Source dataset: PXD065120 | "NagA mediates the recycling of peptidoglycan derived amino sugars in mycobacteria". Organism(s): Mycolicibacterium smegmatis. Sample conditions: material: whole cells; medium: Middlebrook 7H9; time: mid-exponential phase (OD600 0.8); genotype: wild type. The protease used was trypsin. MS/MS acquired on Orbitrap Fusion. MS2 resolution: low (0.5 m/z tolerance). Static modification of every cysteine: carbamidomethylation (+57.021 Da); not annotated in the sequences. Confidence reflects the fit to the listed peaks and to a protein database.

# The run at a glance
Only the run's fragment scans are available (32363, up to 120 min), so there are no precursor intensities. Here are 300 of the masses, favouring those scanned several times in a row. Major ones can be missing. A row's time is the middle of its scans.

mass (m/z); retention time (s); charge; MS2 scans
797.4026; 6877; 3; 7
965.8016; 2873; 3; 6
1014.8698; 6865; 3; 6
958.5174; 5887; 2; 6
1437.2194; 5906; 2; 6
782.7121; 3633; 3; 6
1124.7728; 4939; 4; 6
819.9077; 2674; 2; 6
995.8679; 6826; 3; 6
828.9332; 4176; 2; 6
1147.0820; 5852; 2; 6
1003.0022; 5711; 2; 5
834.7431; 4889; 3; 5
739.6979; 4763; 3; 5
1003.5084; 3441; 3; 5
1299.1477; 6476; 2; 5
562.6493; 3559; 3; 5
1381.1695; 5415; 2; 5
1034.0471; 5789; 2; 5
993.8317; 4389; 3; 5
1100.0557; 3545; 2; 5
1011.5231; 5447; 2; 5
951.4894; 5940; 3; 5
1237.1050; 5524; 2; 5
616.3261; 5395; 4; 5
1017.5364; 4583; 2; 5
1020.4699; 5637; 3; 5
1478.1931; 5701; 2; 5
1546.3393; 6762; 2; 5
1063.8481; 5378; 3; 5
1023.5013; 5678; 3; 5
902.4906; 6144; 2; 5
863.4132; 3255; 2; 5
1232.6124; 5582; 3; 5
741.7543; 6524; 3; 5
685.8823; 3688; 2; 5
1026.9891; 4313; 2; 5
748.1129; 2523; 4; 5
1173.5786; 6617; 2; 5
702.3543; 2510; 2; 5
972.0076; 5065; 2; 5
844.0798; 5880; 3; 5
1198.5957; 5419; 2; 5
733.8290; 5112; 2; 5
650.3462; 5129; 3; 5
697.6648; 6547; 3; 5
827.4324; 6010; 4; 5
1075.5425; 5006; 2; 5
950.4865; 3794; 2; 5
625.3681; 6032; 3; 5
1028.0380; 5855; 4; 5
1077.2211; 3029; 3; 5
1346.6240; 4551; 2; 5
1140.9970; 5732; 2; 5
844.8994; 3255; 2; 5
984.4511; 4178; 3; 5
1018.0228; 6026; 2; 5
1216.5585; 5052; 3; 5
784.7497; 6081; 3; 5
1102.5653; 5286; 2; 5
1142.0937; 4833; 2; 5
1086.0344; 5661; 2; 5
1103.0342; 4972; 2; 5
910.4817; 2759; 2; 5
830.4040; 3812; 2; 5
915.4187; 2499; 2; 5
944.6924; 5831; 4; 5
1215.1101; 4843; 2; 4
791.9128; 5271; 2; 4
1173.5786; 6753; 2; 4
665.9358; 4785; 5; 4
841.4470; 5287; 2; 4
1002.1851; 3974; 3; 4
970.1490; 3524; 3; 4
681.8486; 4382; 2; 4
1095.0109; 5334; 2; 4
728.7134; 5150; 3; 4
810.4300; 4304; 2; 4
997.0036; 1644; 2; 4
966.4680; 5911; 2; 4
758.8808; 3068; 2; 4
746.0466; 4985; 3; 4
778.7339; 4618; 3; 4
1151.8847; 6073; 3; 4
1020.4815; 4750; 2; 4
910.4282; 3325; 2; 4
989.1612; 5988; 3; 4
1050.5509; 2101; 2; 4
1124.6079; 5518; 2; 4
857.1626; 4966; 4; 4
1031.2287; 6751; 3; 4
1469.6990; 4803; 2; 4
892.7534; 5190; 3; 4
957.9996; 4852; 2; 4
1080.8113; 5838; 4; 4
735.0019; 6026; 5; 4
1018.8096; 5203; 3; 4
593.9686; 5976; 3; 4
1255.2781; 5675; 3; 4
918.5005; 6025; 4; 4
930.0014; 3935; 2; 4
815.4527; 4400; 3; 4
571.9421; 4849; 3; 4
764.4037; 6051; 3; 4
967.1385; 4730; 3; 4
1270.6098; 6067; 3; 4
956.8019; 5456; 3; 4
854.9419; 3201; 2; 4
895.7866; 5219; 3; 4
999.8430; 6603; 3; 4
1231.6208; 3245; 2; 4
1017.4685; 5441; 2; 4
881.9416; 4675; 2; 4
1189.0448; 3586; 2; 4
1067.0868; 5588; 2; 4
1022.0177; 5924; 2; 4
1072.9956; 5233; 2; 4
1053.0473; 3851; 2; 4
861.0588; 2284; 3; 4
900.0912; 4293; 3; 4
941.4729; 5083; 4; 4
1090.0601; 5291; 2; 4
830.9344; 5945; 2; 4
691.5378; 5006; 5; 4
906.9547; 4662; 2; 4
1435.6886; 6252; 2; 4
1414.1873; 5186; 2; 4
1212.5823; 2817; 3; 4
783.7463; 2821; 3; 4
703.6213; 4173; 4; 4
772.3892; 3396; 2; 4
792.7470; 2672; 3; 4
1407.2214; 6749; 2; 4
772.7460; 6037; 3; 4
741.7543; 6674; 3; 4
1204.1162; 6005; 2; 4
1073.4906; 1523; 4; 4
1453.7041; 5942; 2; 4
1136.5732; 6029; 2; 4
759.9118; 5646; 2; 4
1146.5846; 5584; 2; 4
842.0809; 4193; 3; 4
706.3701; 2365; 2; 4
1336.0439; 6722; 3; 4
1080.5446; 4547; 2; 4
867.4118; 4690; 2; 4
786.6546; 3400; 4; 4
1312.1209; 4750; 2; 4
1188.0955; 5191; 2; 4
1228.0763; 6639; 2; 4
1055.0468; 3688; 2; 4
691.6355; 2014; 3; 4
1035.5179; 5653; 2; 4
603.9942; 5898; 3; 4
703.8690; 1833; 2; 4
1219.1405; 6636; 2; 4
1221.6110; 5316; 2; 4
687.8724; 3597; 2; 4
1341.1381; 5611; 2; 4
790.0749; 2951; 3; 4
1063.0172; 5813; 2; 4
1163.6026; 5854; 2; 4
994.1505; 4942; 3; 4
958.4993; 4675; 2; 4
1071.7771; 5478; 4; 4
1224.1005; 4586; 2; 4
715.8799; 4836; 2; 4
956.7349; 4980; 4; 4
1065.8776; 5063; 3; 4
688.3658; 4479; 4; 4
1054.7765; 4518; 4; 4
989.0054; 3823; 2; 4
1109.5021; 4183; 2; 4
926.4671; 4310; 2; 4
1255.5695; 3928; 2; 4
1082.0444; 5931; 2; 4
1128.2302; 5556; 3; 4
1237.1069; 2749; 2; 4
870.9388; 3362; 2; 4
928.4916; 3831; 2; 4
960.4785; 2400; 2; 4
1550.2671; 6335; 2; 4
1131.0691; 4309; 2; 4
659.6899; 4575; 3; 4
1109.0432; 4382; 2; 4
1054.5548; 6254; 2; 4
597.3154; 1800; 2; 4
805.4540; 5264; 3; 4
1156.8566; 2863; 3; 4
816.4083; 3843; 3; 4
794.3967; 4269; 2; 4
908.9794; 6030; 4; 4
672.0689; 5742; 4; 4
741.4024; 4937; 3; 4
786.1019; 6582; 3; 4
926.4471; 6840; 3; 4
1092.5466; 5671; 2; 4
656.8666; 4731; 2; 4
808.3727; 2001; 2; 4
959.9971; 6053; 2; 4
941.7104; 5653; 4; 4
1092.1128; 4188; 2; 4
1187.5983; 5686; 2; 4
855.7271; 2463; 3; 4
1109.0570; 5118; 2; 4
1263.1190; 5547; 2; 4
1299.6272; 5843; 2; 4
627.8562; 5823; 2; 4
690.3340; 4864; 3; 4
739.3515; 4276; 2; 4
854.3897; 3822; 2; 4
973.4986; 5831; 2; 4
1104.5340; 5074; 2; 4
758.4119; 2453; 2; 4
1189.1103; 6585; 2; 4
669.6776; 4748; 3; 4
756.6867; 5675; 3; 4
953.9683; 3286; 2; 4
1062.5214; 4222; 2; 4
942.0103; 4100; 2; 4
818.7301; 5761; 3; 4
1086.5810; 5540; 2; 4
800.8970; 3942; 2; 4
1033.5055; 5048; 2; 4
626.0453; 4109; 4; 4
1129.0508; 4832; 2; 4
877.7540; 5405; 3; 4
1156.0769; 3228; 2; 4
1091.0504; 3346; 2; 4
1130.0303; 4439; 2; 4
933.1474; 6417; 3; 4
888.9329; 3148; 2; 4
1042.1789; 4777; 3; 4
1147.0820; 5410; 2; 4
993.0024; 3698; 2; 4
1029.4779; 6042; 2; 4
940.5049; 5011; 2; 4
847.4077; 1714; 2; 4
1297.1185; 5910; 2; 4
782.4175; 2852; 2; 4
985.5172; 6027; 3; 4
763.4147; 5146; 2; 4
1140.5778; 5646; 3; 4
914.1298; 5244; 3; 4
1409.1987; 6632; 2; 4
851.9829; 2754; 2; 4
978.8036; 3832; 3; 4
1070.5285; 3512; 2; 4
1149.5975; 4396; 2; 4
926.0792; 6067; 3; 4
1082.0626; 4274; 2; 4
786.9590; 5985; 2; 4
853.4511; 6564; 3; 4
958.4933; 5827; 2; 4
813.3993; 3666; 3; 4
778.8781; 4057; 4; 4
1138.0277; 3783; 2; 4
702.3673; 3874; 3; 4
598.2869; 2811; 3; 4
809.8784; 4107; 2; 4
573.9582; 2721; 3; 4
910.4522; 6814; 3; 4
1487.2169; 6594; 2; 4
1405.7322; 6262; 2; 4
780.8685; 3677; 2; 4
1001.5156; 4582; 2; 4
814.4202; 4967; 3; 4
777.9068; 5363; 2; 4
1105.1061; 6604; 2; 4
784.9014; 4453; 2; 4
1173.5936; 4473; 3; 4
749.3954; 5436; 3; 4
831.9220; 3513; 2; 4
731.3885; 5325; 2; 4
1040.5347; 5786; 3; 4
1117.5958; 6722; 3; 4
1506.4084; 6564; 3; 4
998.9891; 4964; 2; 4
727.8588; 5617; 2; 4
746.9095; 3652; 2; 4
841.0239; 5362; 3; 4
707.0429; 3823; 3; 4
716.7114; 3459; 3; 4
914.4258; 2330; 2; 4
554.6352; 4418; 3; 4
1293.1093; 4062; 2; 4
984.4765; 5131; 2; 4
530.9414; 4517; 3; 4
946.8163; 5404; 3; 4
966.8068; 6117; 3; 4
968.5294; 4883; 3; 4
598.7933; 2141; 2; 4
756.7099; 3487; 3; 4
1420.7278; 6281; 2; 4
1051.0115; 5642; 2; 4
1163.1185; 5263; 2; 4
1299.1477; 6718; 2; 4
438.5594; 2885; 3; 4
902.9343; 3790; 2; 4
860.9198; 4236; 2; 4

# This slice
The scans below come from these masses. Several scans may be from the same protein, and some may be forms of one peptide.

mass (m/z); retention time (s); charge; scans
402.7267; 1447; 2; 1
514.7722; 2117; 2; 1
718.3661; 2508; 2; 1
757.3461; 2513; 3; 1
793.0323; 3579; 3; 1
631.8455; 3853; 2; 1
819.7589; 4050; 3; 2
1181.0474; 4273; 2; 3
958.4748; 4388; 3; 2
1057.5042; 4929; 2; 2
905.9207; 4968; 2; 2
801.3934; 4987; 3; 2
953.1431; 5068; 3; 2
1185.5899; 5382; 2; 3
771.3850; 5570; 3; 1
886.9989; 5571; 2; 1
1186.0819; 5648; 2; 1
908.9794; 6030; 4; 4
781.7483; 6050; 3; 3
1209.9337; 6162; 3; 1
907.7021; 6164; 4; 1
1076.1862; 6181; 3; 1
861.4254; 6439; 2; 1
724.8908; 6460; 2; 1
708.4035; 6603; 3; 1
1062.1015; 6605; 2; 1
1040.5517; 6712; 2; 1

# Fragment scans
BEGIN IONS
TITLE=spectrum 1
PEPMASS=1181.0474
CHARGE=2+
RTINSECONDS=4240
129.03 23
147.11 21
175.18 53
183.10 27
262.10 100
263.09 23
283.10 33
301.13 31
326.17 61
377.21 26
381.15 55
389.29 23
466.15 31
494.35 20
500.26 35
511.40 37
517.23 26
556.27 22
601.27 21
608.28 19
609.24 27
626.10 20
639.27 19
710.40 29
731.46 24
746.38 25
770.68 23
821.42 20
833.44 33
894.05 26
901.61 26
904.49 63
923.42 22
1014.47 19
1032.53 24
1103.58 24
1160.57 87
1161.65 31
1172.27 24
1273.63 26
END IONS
Rank 1: QGDPLDTETMIGAQASNDQLEK
ID confidence: 99%
Protein: Probable aldehyde dehydrogenase (MSMEG_1543, A0QSN7)
Explained peaks: 129.03 -> y(1)-H2O, 147.11 -> y(1), 283.10 -> b(3)-H2O, 301.13 -> b(3), 381.15 -> b(4)-NH3, 389.29 -> y(3), 494.35 -> b(5)-NH3, 500.26 -> y(4)-NH3, 511.40 -> b(5), 517.23 -> y(4), 608.28 -> b(6)-H2O, 609.24 -> b(6)-NH3, 710.40 -> b(7)-NH3, 746.38 -> y(6), 833.44 -> y(7), 904.49 -> y(8), 1014.47 -> y(9)-H2O, 1032.53 -> y(9), 1103.58 -> y(10), 1160.57 -> y(11), 1161.65 -> y(11) iso1, 1172.27 -> prec-H2O++, 1273.63 -> y(12)

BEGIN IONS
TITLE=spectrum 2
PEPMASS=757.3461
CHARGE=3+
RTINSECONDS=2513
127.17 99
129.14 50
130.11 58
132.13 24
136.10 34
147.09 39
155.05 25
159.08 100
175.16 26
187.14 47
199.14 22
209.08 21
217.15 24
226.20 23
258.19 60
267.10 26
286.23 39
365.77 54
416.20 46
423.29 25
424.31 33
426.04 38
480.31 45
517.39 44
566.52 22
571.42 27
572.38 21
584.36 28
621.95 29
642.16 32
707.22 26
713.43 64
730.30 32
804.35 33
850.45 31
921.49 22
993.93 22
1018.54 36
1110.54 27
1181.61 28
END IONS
Rank 1: VWTNCYHQYPAHAAFGGYK
ID confidence: 99%
Protein: Probable aldehyde dehydrogenase (MSMEG_1543, A0QSN7)
Explained peaks: 129.14 -> y(1)-H2O, 130.11 -> y(1)-NH3, 136.10 -> Y immonium, 147.09 -> y(1), 159.08 -> W immonium, 258.19 -> a(2), 286.23 -> b(2), 424.31 -> y(4), 426.04 -> y(8)++, 571.42 -> y(5), 642.16 -> y(6), 713.43 -> y(7), 850.45 -> y(8), 921.49 -> y(9), 1018.54 -> y(10), 1181.61 -> y(11)

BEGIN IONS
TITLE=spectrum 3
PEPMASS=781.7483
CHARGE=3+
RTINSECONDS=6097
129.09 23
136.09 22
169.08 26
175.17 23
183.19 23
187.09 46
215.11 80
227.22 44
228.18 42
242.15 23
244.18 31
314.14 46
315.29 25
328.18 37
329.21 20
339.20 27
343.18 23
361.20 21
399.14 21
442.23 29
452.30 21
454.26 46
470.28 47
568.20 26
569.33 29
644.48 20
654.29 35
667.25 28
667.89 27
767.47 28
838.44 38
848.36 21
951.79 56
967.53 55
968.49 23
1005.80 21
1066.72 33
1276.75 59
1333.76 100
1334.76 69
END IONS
Rank 1: VDVQPETAAVGPLVEALAEHAAR
ID confidence: 99%
Protein: Uroporphyrin-III C-methyltransferase/uroporphyrinogen-III synthase (MSMEI_0929, I7G4G9)
Explained peaks: 175.17 -> y(1), 187.09 -> a(2), 215.11 -> b(2), 314.14 -> b(3), 442.23 -> b(4), 454.26 -> y(4), 654.29 -> y(6), 667.25 -> y(13)++, 767.47 -> y(7), 838.44 -> y(8), 951.79 -> y(19)++, 967.53 -> y(9), 968.49 -> y(9) iso1, 1066.72 -> y(10), 1276.75 -> y(12), 1333.76 -> y(13), 1334.76 -> y(13) iso1

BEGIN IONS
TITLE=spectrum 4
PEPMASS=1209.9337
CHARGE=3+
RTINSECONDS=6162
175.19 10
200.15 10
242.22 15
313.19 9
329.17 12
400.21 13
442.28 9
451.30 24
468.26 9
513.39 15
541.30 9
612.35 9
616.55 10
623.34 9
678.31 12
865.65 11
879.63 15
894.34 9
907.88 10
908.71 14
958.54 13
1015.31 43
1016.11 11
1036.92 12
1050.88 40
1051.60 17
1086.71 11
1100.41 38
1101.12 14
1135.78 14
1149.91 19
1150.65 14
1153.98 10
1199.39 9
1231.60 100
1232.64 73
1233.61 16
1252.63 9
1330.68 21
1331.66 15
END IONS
Rank 1: LAGAEAVSLWHADADLHGVDAVVVPGGFSYGDYLR
ID confidence: 99%
Protein: Phosphoribosylformylglycinamidine synthase subunit PurQ (purQ, I7FTA1)
Explained peaks: 175.19 -> y(1), 242.22 -> b(3), 313.19 -> b(4), 442.28 -> b(5), 451.30 -> y(3), 513.39 -> b(6), 612.35 -> b(7), 616.55 -> y(11)++, 623.34 -> y(5), 879.63 -> b(17)++, 907.88 -> b(18)++ or y(17)++, 1015.31 -> b(20)++, 1050.88 -> b(21)++, 1100.41 -> b(22)++, 1135.78 -> b(11), 1149.91 -> b(23)++, 1153.98 -> y(22)++, 1199.39 -> b(24)++, 1231.60 -> y(11), 1232.64 -> y(11) iso1, 1330.68 -> y(12), 1331.66 -> y(12) iso1

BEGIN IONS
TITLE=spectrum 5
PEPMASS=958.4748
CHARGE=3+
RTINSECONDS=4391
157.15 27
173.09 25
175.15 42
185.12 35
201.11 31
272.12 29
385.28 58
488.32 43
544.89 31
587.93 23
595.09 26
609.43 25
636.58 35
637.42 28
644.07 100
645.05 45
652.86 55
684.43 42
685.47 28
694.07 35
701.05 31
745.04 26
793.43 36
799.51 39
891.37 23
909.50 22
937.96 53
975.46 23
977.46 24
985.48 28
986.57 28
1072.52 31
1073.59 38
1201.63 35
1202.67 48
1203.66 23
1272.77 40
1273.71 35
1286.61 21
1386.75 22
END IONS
Rank 1: IADRM(ox)EENLESIALAESWDNGKPIR
ID confidence: 99%
Protein: Probable aldehyde dehydrogenase (MSMEG_1543, A0QSN7)
Explained peaks: 157.15 -> a(2) or y(1)-H2O, 175.15 -> y(1), 185.12 -> b(2), 272.12 -> a(3), 385.28 -> y(3), 488.32 -> b(8)++, 544.89 -> b(9)++, 609.43 -> b(10)++, 652.86 -> b(11)++, 684.43 -> y(6), 745.04 -> b(13)++, 799.51 -> y(7), 975.46 -> b(8), 985.48 -> y(8), 1072.52 -> y(9), 1201.63 -> y(10), 1272.77 -> y(11), 1273.71 -> y(11) iso1, 1286.61 -> b(11)-H2O

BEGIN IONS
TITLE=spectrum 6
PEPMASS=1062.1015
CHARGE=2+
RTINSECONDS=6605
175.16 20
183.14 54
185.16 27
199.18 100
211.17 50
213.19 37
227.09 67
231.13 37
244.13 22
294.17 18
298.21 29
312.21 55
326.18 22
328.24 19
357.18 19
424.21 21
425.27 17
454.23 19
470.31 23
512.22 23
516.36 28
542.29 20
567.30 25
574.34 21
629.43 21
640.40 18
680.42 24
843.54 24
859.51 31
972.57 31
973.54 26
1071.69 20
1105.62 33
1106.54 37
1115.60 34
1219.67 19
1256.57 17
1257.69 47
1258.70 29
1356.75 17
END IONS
Rank 1: LIAGDPLSVDAVITEINALAK
ID confidence: 99%
Protein: Uroporphyrin-III C-methyltransferase/uroporphyrinogen-III synthase (MSMEI_0929, I7G4G9)
Explained peaks: 199.18 -> a(2), 227.09 -> b(2), 298.21 -> b(3), 470.31 -> b(5), 516.36 -> y(5), 567.30 -> b(6), 629.43 -> y(6), 680.42 -> b(7), 859.51 -> y(8), 972.57 -> y(9), 1071.69 -> y(10), 1257.69 -> y(12), 1258.70 -> y(12) iso1, 1356.75 -> y(13)

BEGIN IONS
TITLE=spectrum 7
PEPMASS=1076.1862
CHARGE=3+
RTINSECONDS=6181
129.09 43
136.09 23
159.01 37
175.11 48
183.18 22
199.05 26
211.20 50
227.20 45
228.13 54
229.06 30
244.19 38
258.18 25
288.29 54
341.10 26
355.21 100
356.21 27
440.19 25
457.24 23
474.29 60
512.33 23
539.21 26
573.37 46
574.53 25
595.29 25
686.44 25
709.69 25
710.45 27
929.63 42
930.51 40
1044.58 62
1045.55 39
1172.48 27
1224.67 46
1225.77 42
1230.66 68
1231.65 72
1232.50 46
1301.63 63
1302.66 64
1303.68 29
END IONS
Rank 1: VQYDAWTGHIDATPEQIAWDNELVGELR
ID confidence: 90%
Protein: Isochorismatase hydrolase (MSMEI_4292, I7FPW5)
Explained peaks: 136.09 -> Y immonium, 159.01 -> W immonium, 175.11 -> y(1), 228.13 -> b(2), 288.29 -> y(2), 457.24 -> y(4)-NH3, 474.29 -> y(4), 573.37 -> y(5), 686.44 -> y(6), 929.63 -> y(8), 1044.58 -> y(9), 1045.55 -> y(9) iso1, 1230.66 -> y(10), 1301.63 -> y(11), 1302.66 -> y(11) iso1

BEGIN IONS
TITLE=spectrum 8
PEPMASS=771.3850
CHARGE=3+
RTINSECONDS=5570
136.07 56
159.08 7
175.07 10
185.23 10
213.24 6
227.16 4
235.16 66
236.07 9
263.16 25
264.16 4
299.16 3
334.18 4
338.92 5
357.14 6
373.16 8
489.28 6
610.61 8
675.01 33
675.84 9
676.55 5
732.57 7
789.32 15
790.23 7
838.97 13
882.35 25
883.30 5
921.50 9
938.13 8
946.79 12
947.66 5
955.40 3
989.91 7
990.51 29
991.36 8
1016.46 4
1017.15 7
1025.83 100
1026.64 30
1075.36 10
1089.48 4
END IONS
Rank 1: YVASESVLDELEGEDRVVFR
ID confidence: 99%
Protein: Phosphoribosylformylglycinamidine synthase subunit PurQ (purQ, I7FTA1)
Explained peaks: 136.07 -> Y immonium, 175.07 -> y(1), 235.16 -> a(2), 263.16 -> b(2), 334.18 -> b(3), 338.92 -> y(5)++, 489.28 -> y(8)++, 610.61 -> y(10)++, 675.01 -> y(11)++, 676.55 -> y(5), 732.57 -> y(12)++, 789.32 -> y(13)++, 882.35 -> y(15)++, 946.79 -> y(16)++ or b(17)++, 989.91 -> y(17)++, 1016.46 -> y(18)-H2O++, 1025.83 -> y(18)++, 1075.36 -> y(19)++, 1089.48 -> y(9)-NH3

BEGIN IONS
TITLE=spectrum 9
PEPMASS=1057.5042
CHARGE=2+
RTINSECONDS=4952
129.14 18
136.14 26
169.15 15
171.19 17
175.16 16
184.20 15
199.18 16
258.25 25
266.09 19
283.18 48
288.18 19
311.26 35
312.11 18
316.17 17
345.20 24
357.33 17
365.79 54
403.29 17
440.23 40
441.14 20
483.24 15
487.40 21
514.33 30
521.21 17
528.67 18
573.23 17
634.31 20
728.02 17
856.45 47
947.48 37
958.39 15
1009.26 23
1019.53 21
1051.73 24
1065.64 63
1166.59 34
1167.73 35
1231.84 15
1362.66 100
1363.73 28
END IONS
Rank 1: YFENPTPVTGQVFCEVAR
ID confidence: 90%
Protein: Probable aldehyde dehydrogenase (MSMEG_1543, A0QSN7)
Explained peaks: 175.16 -> y(1), 283.18 -> a(2), 311.26 -> b(2), 345.20 -> y(3), 440.23 -> b(3), 634.31 -> y(5) or b(5)-NH3, 1065.64 -> y(9), 1166.59 -> y(10), 1362.66 -> y(12), 1363.73 -> y(12) iso1

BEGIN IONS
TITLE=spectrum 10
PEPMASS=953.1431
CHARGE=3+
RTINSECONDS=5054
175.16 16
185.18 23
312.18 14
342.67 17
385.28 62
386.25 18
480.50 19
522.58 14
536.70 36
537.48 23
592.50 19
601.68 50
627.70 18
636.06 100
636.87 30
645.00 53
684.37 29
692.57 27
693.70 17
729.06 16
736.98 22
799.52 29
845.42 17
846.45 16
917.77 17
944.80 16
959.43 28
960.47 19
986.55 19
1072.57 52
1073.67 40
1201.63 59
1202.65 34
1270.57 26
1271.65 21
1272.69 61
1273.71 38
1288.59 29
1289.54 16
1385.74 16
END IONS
Compared with scan 5, this peptide measures about 16.00 Da lighter. The peaks in common include scan 5's b(2), y(1), y(3), y(6), y(7) and y(11). Shifted by that mass, divided by the ion's charge: that scan's b(8) to 959.43, b(11)++ to 645.00, b(13)++ to 736.98.
Rank 1: IADRMEENLESIALAESWDNGKPIR
ID confidence: 99%
Protein: Probable aldehyde dehydrogenase (MSMEG_1543, A0QSN7)
Explained peaks: 175.16 -> y(1), 185.18 -> b(2), 342.67 -> y(6)++, 385.28 -> y(3), 386.25 -> y(3) iso1, 480.50 -> b(8)++ or y(13)-H2O+++, 536.70 -> b(9)++ or y(9)++, 592.50 -> b(10)-H2O++ or y(10)-H2O++, 601.68 -> b(10)++ or y(10)++, 645.00 -> b(11)++, 684.37 -> y(6), 692.57 -> b(12)-H2O++, 729.06 -> y(13)++, 736.98 -> b(13)++, 799.52 -> y(7), 845.42 -> b(7), 959.43 -> b(8), 960.47 -> b(8) iso1, 1072.57 -> y(9) or b(9), 1201.63 -> y(10) or b(10), 1270.57 -> b(11)-H2O, 1271.65 -> b(11)-H2O iso1, 1272.69 -> y(11), 1273.71 -> y(11) iso1, 1288.59 -> b(11), 1289.54 -> b(11) iso1, 1385.74 -> y(12)

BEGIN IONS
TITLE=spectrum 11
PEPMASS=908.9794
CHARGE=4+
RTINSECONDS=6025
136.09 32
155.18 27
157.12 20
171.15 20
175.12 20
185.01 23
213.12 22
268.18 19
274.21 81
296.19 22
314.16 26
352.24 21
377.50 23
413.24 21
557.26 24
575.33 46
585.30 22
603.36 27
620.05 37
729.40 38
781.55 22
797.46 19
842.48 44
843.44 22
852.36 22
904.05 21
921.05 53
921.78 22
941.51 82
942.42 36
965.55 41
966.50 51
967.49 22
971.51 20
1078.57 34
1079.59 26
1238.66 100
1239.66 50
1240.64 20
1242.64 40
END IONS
Rank 1: THLTFEIVPGLPDTTAVPTYAGLPLGSSHTVADVR
ID confidence: 90%
Protein: Uroporphyrin-III C-methyltransferase/uroporphyrinogen-III synthase (MSMEI_0929, I7G4G9)
Explained peaks: 136.09 -> Y immonium, 157.12 -> y(1)-H2O, 175.12 -> y(1), 274.21 -> y(2), 352.24 -> b(3), 620.05 -> y(12)++, 729.40 -> b(6), 797.46 -> y(7), 842.48 -> b(7), 843.44 -> b(7) iso1, 921.05 -> y(18)++, 941.51 -> b(8), 942.42 -> b(8) iso1, 971.51 -> y(9), 1238.66 -> y(12), 1239.66 -> y(12) iso1

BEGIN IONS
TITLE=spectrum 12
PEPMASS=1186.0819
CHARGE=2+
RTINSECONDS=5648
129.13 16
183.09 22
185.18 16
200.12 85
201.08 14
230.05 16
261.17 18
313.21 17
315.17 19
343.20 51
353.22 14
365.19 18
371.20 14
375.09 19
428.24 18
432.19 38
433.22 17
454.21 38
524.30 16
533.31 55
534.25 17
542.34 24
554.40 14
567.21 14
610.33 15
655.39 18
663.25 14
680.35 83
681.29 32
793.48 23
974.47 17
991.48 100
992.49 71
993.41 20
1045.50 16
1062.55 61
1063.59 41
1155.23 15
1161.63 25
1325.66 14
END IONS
Rank 1: AQLGGDLN(deam)GGYYVAPTIFTGNNK
ID confidence: 85%
Protein: Probable aldehyde dehydrogenase (MSMEG_1543, A0QSN7)
Explained peaks: 129.13 -> y(1)-H2O, 183.09 -> b(2)-NH3, 200.12 -> b(2), 261.17 -> y(2), 313.21 -> b(3), 353.22 -> b(4)-NH3, 375.09 -> y(3), 432.19 -> y(4), 524.30 -> b(6)-H2O, 533.31 -> y(5), 534.25 -> y(5) iso1, 542.34 -> b(6), 655.39 -> b(7), 663.25 -> y(6)-NH3 or y(12)++, 680.35 -> y(6), 681.29 -> y(6) iso1, 793.48 -> y(7), 974.47 -> y(9)-NH3, 991.48 -> y(9), 992.49 -> y(9) iso1, 1045.50 -> y(10)-NH3, 1062.55 -> y(10), 1063.59 -> y(10) iso1, 1161.63 -> y(11)

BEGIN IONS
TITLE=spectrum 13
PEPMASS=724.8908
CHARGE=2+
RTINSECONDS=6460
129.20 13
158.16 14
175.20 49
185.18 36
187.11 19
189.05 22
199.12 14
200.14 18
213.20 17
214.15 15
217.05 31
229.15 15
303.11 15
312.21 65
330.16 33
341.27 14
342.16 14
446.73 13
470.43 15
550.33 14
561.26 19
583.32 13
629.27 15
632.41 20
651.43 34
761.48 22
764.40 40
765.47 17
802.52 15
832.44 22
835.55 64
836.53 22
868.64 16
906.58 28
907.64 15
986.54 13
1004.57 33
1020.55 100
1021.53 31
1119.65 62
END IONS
Rank 1: DTIVNAALTFLDR
ID confidence: 99%
Protein: Transcriptional regulator, TetR family protein (MSMEG_1397, A0QS95)
Explained peaks: 158.16 -> y(1)-NH3, 175.20 -> y(1), 189.05 -> a(2), 199.12 -> b(2)-H2O, 217.05 -> b(2), 312.21 -> b(3)-H2O, 330.16 -> b(3), 550.33 -> y(4), 651.43 -> y(5), 764.40 -> y(6), 765.47 -> y(6) iso1, 835.55 -> y(7), 836.53 -> y(7) iso1, 906.58 -> y(8), 907.64 -> y(8) iso1, 1020.55 -> y(9), 1021.53 -> y(9) iso1, 1119.65 -> y(10)

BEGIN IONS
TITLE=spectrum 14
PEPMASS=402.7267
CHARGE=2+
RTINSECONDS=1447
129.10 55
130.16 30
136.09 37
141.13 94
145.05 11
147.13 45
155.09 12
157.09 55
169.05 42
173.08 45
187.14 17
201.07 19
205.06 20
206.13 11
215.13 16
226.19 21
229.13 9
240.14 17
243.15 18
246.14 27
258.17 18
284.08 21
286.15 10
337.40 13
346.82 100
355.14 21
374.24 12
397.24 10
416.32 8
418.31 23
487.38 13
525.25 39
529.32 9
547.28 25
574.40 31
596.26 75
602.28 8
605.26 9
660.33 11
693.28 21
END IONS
Rank 1: GSLEATVK
ID confidence: 99%
Protein: Isochorismatase hydrolase (MSMEI_4292, I7FPW5)
Explained peaks: 129.10 -> y(1)-H2O, 145.05 -> b(2), 147.13 -> y(1), 229.13 -> y(2)-NH3, 240.14 -> b(3)-H2O, 246.14 -> y(2), 258.17 -> b(3), 374.24 -> y(7)++, 418.31 -> y(4), 529.32 -> y(5)-H2O, 547.28 -> y(5), 660.33 -> y(6)

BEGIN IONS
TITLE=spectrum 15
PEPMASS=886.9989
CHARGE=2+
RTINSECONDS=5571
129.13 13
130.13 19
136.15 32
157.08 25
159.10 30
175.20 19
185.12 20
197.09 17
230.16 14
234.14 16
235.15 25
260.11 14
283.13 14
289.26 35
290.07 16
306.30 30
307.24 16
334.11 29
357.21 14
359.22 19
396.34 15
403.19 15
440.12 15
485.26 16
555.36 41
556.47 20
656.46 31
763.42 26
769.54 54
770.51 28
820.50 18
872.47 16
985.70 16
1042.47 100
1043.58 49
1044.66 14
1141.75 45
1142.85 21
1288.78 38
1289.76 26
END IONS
Rank 1: ALQTAFVGTDLPGTLIR
ID confidence: 99%
Protein: Isochorismatase hydrolase (MSMEI_4292, I7FPW5)
Explained peaks: 157.08 -> y(1)-H2O or a(2), 175.20 -> y(1), 185.12 -> b(2), 396.34 -> b(4)-H2O, 485.26 -> b(5), 656.46 -> y(6), 769.54 -> y(7), 872.47 -> b(9)-NH3, 985.70 -> y(9), 1042.47 -> y(10), 1043.58 -> y(10) iso1, 1141.75 -> y(11), 1142.85 -> y(11) iso1, 1288.78 -> y(12), 1289.76 -> y(12) iso1

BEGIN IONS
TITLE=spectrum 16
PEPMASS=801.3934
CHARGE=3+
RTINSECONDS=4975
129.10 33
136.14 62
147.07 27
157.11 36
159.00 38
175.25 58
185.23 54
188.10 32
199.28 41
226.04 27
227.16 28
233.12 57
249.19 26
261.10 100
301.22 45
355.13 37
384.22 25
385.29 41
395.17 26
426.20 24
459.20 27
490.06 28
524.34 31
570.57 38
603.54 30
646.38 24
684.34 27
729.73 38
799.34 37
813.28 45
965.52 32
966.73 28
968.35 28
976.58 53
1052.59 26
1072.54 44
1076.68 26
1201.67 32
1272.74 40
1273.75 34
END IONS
Against scan 10, this peptide measures about 455.25 Da lighter. Shared peaks include scan 10's y(1), y(3), y(6), y(7) and y(11).
Rank 1: MEENLESIALAESWDNGKPIR
ID confidence: 90%
Protein: Probable aldehyde dehydrogenase (MSMEG_1543, A0QSN7)
Explained peaks: 157.11 -> y(1)-H2O, 159.00 -> W immonium, 175.25 -> y(1), 233.12 -> a(2), 261.10 -> b(2), 385.29 -> y(3), 524.34 -> y(14)+++, 570.57 -> y(5), 684.34 -> y(6), 799.34 -> y(7), 1072.54 -> y(9), 1201.67 -> y(10) or b(11), 1272.74 -> y(11), 1273.75 -> y(11) iso1

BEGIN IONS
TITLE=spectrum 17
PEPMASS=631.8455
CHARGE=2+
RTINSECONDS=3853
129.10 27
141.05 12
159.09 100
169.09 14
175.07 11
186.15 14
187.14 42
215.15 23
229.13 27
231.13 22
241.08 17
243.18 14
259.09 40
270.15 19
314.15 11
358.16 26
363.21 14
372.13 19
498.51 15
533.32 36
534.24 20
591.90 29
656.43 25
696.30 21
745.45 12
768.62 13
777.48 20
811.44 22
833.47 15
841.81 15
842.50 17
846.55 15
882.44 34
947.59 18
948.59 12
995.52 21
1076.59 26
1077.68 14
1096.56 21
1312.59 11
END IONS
Rank 1: SVETTLVGLTDK
ID confidence: 99%
Protein: Uroporphyrin-III C-methyltransferase/uroporphyrinogen-III synthase (MSMEI_0929, I7G4G9)
Explained peaks: 129.10 -> y(1)-H2O, 159.09 -> a(2), 169.09 -> b(2)-H2O, 187.14 -> b(2), 363.21 -> y(3), 533.32 -> y(5), 745.45 -> y(7), 846.55 -> y(8), 882.44 -> b(9)-H2O, 947.59 -> y(9), 948.59 -> y(9) iso1, 1076.59 -> y(10), 1077.68 -> y(10) iso1

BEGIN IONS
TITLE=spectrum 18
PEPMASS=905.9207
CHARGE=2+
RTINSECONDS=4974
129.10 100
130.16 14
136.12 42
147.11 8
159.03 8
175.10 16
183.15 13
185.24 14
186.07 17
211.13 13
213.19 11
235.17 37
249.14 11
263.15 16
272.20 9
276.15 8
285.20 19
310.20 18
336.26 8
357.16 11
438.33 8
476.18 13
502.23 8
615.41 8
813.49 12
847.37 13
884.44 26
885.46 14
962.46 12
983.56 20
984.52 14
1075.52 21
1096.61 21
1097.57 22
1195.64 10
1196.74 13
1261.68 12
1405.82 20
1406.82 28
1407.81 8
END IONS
Rank 1: YVASESVLDELEGEDR
ID confidence: 90%
Protein: Phosphoribosylformylglycinamidine synthase subunit PurQ (purQ, I7FTA1)
Explained peaks: 175.10 -> y(1), 235.17 -> a(2), 263.15 -> b(2), 272.20 -> y(2)-H2O, 476.18 -> y(4), 847.37 -> y(7), 962.46 -> y(8), 1075.52 -> y(9), 1261.68 -> y(11)

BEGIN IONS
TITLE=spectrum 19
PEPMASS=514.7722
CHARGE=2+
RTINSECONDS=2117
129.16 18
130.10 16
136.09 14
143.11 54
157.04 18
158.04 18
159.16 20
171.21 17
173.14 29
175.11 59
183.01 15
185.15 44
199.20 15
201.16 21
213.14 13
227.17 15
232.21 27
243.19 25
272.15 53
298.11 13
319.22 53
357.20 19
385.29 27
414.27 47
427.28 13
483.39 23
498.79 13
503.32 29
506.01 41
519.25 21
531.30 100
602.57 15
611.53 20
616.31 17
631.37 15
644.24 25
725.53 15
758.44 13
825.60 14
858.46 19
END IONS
Rank 1: AAELIPDGSR
ID confidence: 99%
Protein: Uncharacterized protein (MSMEG_4738, A0R1F9)
Explained peaks: 143.11 -> b(2), 157.04 -> y(1)-H2O, 175.11 -> y(1), 272.15 -> b(3), 319.22 -> y(3), 357.20 -> a(4), 385.29 -> b(4), 506.01 -> prec-H2O++, 531.30 -> y(5), 644.24 -> y(6)

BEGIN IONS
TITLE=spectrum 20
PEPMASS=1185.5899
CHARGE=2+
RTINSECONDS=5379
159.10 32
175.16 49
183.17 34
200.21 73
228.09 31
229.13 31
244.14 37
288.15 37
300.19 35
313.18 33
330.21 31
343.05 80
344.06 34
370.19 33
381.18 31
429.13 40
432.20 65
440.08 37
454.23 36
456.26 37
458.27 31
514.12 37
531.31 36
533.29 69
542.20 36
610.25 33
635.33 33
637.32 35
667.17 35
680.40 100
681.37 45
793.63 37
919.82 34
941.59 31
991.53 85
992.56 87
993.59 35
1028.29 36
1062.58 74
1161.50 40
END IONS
Against scan 12, the neutral mass is about 0.98 Da lighter. Shared peaks include scan 12's b(3), b(6), y(4), y(5), y(6), y(9), y(10) and y(11).
Rank 1: AQLGGDLNGGYYVAPTIFTGNNK
ID confidence: 99%
Protein: Probable aldehyde dehydrogenase (MSMEG_1543, A0QSN7)
Explained peaks: 200.21 -> b(2), 313.18 -> b(3), 370.19 -> b(4), 432.20 -> y(4), 533.29 -> y(5), 542.20 -> b(6), 637.32 -> b(7)-H2O, 680.40 -> y(6), 681.37 -> y(6) iso1, 991.53 -> y(9), 1062.58 -> y(10), 1161.50 -> y(11)

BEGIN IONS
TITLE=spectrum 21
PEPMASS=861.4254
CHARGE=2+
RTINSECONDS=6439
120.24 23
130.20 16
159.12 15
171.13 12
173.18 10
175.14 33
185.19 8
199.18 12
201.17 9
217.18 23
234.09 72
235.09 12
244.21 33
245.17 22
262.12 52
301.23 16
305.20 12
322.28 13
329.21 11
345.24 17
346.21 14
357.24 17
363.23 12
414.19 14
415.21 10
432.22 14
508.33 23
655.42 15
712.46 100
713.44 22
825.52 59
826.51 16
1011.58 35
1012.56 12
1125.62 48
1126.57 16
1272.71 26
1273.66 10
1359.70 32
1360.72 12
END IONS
Rank 1: NFTSFNWIGFSVFR
ID confidence: 99%
Protein: Isochorismatase hydrolase (MSMEI_4292, I7FPW5)
Explained peaks: 120.24 -> F immonium, 159.12 -> W immonium, 175.14 -> y(1), 234.09 -> a(2), 244.21 -> b(2)-H2O, 262.12 -> b(2), 305.20 -> y(2)-NH3, 322.28 -> y(2), 345.24 -> b(3)-H2O, 363.23 -> b(3), 432.22 -> b(4)-H2O, 508.33 -> y(4), 655.42 -> y(5), 712.46 -> y(6), 713.44 -> y(6) iso1, 825.52 -> y(7), 826.51 -> y(7) iso1, 1011.58 -> y(8), 1012.56 -> y(8) iso1, 1125.62 -> y(9), 1126.57 -> y(9) iso1, 1272.71 -> y(10), 1273.66 -> y(10) iso1, 1359.70 -> y(11), 1360.72 -> y(11) iso1

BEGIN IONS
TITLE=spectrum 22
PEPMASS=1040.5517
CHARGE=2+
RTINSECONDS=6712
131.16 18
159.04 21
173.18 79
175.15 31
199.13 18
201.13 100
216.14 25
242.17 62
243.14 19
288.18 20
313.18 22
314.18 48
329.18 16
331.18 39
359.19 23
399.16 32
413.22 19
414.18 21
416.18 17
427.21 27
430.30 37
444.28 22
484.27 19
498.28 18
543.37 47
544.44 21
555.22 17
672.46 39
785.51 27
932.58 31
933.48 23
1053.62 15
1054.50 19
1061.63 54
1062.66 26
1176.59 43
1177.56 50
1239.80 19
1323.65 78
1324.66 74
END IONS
Rank 1: SLIQSDIFDEFLELAAIR
ID confidence: 99%
Protein: Probable aldehyde dehydrogenase (MSMEG_1543, A0QSN7)
Explained peaks: 173.18 -> a(2), 175.15 -> y(1), 201.13 -> b(2), 288.18 -> y(2), 314.18 -> b(3), 359.19 -> y(3), 413.22 -> y(4)-NH3, 430.30 -> y(4), 543.37 -> y(5), 544.44 -> y(5) iso1, 672.46 -> y(6), 785.51 -> y(7), 932.58 -> y(8), 933.48 -> y(8) iso1, 1061.63 -> y(9), 1062.66 -> y(9) iso1, 1176.59 -> y(10), 1323.65 -> y(11), 1324.66 -> y(11) iso1

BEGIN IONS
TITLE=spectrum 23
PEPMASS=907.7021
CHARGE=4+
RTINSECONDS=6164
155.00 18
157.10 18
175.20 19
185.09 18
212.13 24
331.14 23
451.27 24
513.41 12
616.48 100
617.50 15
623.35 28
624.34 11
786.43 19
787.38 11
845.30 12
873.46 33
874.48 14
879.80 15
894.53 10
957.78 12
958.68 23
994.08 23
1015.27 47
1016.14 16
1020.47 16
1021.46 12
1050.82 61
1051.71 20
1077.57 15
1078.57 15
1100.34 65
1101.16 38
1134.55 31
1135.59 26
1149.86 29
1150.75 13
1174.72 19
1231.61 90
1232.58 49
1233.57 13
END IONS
The same neutral mass as scan 4, in a different charge state and at about the same time. Shared peaks include scan 4's b(21)++, b(22)++, b(23)++, y(1), y(3), y(5), y(11) and y(11)++.
Rank 1: LAGAEAVSLWHADADLHGVDAVVVPGGFSYGDYLR
ID confidence: 99%
Protein: Phosphoribosylformylglycinamidine synthase subunit PurQ (purQ, I7FTA1)
Explained peaks: 175.20 -> y(1), 185.09 -> b(2), 451.27 -> y(3), 513.41 -> b(6), 616.48 -> y(11)++, 623.35 -> y(5), 624.34 -> y(5) iso1, 786.43 -> y(6), 787.38 -> y(6) iso1, 873.46 -> y(7), 874.48 -> y(7) iso1, 879.80 -> b(17)++, 957.78 -> b(19)++, 1015.27 -> b(20)++, 1020.47 -> y(8), 1021.46 -> y(8) iso1, 1050.82 -> b(21)++, 1077.57 -> y(9), 1100.34 -> b(22)++, 1134.55 -> y(10), 1149.86 -> b(23)++, 1231.61 -> y(11), 1232.58 -> y(11) iso1

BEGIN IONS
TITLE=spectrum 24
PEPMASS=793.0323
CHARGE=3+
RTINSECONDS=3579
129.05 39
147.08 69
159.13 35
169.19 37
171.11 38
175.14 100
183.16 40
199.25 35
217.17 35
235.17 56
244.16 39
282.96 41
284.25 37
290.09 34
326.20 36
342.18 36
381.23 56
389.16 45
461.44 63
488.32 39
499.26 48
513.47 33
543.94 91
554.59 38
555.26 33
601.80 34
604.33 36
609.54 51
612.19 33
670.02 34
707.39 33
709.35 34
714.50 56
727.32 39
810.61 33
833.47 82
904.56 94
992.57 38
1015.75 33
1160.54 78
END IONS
Relative to scan 1, the neutral mass is about 15.99 Da heavier. The peaks in common include scan 1's y(1), y(3), y(7), y(8) and y(11).
Rank 1: QGDPLDTETM(ox)IGAQASNDQLEK
ID confidence: 90%
Protein: Probable aldehyde dehydrogenase (MSMEG_1543, A0QSN7)
Explained peaks: 129.05 -> y(1)-H2O, 147.08 -> y(1), 389.16 -> y(3), 609.54 -> b(11)++, 727.32 -> b(7), 833.47 -> y(7), 904.56 -> y(8), 1160.54 -> y(11)

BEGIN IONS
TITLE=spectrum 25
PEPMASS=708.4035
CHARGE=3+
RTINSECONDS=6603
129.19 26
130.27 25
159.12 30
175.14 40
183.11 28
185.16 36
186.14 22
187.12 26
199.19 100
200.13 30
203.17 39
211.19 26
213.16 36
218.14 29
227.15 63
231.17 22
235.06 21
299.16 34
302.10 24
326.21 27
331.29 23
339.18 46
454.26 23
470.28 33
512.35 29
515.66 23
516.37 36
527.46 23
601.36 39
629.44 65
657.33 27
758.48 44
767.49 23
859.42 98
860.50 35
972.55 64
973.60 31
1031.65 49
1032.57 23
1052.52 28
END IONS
The same neutral mass as scan 6, in a different charge state and at about the same time. The peaks in common include that scan's b(2), b(5), y(5), y(6), y(8) and y(9).
Rank 1: LIAGDPLSVDAVITEINALAK
ID confidence: 99%
Protein: Uroporphyrin-III C-methyltransferase/uroporphyrinogen-III synthase (MSMEI_0929, I7G4G9)
Explained peaks: 129.19 -> y(1)-H2O, 199.19 -> a(2), 218.14 -> y(2), 227.15 -> b(2), 331.29 -> y(3), 470.28 -> b(5), 516.37 -> y(5), 629.44 -> y(6), 758.48 -> y(7), 767.49 -> b(8), 859.42 -> y(8), 860.50 -> y(8) iso1, 972.55 -> y(9), 973.60 -> y(9) iso1, 1052.52 -> b(11)

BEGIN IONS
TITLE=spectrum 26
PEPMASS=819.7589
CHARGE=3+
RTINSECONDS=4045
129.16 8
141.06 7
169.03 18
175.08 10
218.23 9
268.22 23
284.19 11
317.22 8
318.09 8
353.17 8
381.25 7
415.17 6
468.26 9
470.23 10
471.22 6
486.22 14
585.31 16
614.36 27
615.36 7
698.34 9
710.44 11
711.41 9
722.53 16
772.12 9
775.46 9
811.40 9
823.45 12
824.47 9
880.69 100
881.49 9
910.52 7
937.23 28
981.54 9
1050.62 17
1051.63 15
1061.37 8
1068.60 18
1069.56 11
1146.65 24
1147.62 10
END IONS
Rank 1: SDDPAVIPGGPEVRPALGDPAEVAK
ID confidence: 90%
Protein: Uroporphyrin-III C-methyltransferase/uroporphyrinogen-III synthase (MSMEI_0929, I7G4G9)
Explained peaks: 129.16 -> y(1)-H2O, 175.08 -> a(2), 218.23 -> y(2), 317.22 -> y(3), 318.09 -> b(3), 415.17 -> b(4), 468.26 -> b(5)-H2O, 486.22 -> b(5), 585.31 -> b(6), 614.36 -> y(6), 615.36 -> y(6) iso1, 698.34 -> b(7), 880.69 -> y(18)++, 937.23 -> y(19)++, 1050.62 -> y(11)-NH3

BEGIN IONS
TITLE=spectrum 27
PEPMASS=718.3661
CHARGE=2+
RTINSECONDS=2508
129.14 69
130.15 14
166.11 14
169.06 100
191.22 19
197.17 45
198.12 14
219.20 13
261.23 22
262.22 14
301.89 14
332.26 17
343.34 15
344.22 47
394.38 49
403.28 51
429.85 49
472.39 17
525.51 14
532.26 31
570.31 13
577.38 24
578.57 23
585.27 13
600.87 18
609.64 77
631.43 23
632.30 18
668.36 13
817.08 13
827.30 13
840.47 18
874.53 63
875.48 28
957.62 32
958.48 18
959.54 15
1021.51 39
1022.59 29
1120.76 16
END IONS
Rank 1: FAPVM(ox)GSVVEAANK
ID confidence: 99%
Protein: Phosphoribosylformylglycinamidine synthase subunit PurQ (purQ, I7FTA1)
Explained peaks: 129.14 -> y(1)-H2O, 191.22 -> a(2), 219.20 -> b(2), 261.23 -> y(2), 332.26 -> y(3), 403.28 -> y(4), 532.26 -> y(5), 609.64 -> y(12)++, 631.43 -> y(6), 874.53 -> y(9), 875.48 -> y(9) iso1, 1021.51 -> y(10), 1022.59 -> y(10) iso1, 1120.76 -> y(11)

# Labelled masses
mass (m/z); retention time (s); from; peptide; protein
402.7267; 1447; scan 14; GSLEATVK; Isochorismatase hydrolase (I7FPW5)
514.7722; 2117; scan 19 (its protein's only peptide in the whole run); AAELIPDGSR; Uncharacterized protein (A0R1F9) (rests on one peptide)
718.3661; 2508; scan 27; FAPVM(ox)GSVVEAANK; purQ
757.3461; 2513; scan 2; VWTNCYHQYPAHAAFGGYK; Probable aldehyde dehydrogenase (A0QSN7)
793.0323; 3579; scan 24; QGDPLDTETM(ox)IGAQASNDQLEK; Probable aldehyde dehydrogenase (A0QSN7)
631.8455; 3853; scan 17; SVETTLVGLTDK; Uroporphyrin-III C-methyltransferase/uroporphyrinogen-III synthase (I7G4G9)
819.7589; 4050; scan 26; SDDPAVIPGGPEVRPALGDPAEVAK; Uroporphyrin-III C-methyltransferase/uroporphyrinogen-III synthase (I7G4G9)
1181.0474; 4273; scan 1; QGDPLDTETMIGAQASNDQLEK; Probable aldehyde dehydrogenase (A0QSN7)
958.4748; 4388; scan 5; IADRM(ox)EENLESIALAESWDNGKPIR; Probable aldehyde dehydrogenase (A0QSN7)
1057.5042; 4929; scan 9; YFENPTPVTGQVFCEVAR; Probable aldehyde dehydrogenase (A0QSN7)
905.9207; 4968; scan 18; YVASESVLDELEGEDR; purQ
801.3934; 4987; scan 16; MEENLESIALAESWDNGKPIR; Probable aldehyde dehydrogenase (A0QSN7)
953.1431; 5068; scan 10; IADRMEENLESIALAESWDNGKPIR; Probable aldehyde dehydrogenase (A0QSN7)
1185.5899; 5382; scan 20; AQLGGDLNGGYYVAPTIFTGNNK; Probable aldehyde dehydrogenase (A0QSN7)
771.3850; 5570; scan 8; YVASESVLDELEGEDRVVFR; purQ
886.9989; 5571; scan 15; ALQTAFVGTDLPGTLIR; Isochorismatase hydrolase (I7FPW5)
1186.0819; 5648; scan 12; AQLGGDLN(deam)GGYYVAPTIFTGNNK; Probable aldehyde dehydrogenase (A0QSN7)
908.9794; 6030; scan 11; THLTFEIVPGLPDTTAVPTYAGLPLGSSHTVADVR; Uroporphyrin-III C-methyltransferase/uroporphyrinogen-III synthase (I7G4G9)
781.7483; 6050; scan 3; VDVQPETAAVGPLVEALAEHAAR; Uroporphyrin-III C-methyltransferase/uroporphyrinogen-III synthase (I7G4G9)
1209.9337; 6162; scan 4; LAGAEAVSLWHADADLHGVDAVVVPGGFSYGDYLR; purQ
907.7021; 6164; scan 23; LAGAEAVSLWHADADLHGVDAVVVPGGFSYGDYLR; purQ
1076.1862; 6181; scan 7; VQYDAWTGHIDATPEQIAWDNELVGELR; Isochorismatase hydrolase (I7FPW5)
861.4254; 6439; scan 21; NFTSFNWIGFSVFR; Isochorismatase hydrolase (I7FPW5)
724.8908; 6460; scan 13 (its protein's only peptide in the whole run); DTIVNAALTFLDR; Transcriptional regulator, TetR family protein (A0QS95) (rests on one peptide)
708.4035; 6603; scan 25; LIAGDPLSVDAVITEINALAK; Uroporphyrin-III C-methyltransferase/uroporphyrinogen-III synthase (I7G4G9)
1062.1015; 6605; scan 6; LIAGDPLSVDAVITEINALAK; Uroporphyrin-III C-methyltransferase/uroporphyrinogen-III synthase (I7G4G9)
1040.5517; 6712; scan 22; SLIQSDIFDEFLELAAIR; Probable aldehyde dehydrogenase (A0QSN7)

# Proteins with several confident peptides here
- Scans 1, 2, 5, 9, 10, 12, 16, 20, 22 and 24: 7 peptides of Probable aldehyde dehydrogenase (MSMEG_1543, A0QSN7). These scans cover residues 43-60, 95-119, 315-332, 338-359, 381-403 and 462-480 of its 514 residues.
- Scans 3, 6, 11, 17, 25 and 26: 5 peptides of Uroporphyrin-III C-methyltransferase/uroporphyrinogen-III synthase (MSMEI_0929, I7G4G9). These scans cover residues 170-194, 209-264, 319-330 and 604-626 of its 643 residues.
- Scans 4, 8, 18, 23 and 27: 4 peptides of Phosphoribosylformylglycinamidine synthase subunit PurQ (purQ, I7FTA1). These scans cover residues 25-59, 66-79 and 148-167 of its 224 residues.
- Scans 7, 14, 15 and 21: 4 peptides of Isochorismatase hydrolase (MSMEI_4292, I7FPW5). These scans cover residues 81-88, 98-111, 122-149 and 163-179 of its 251 residues.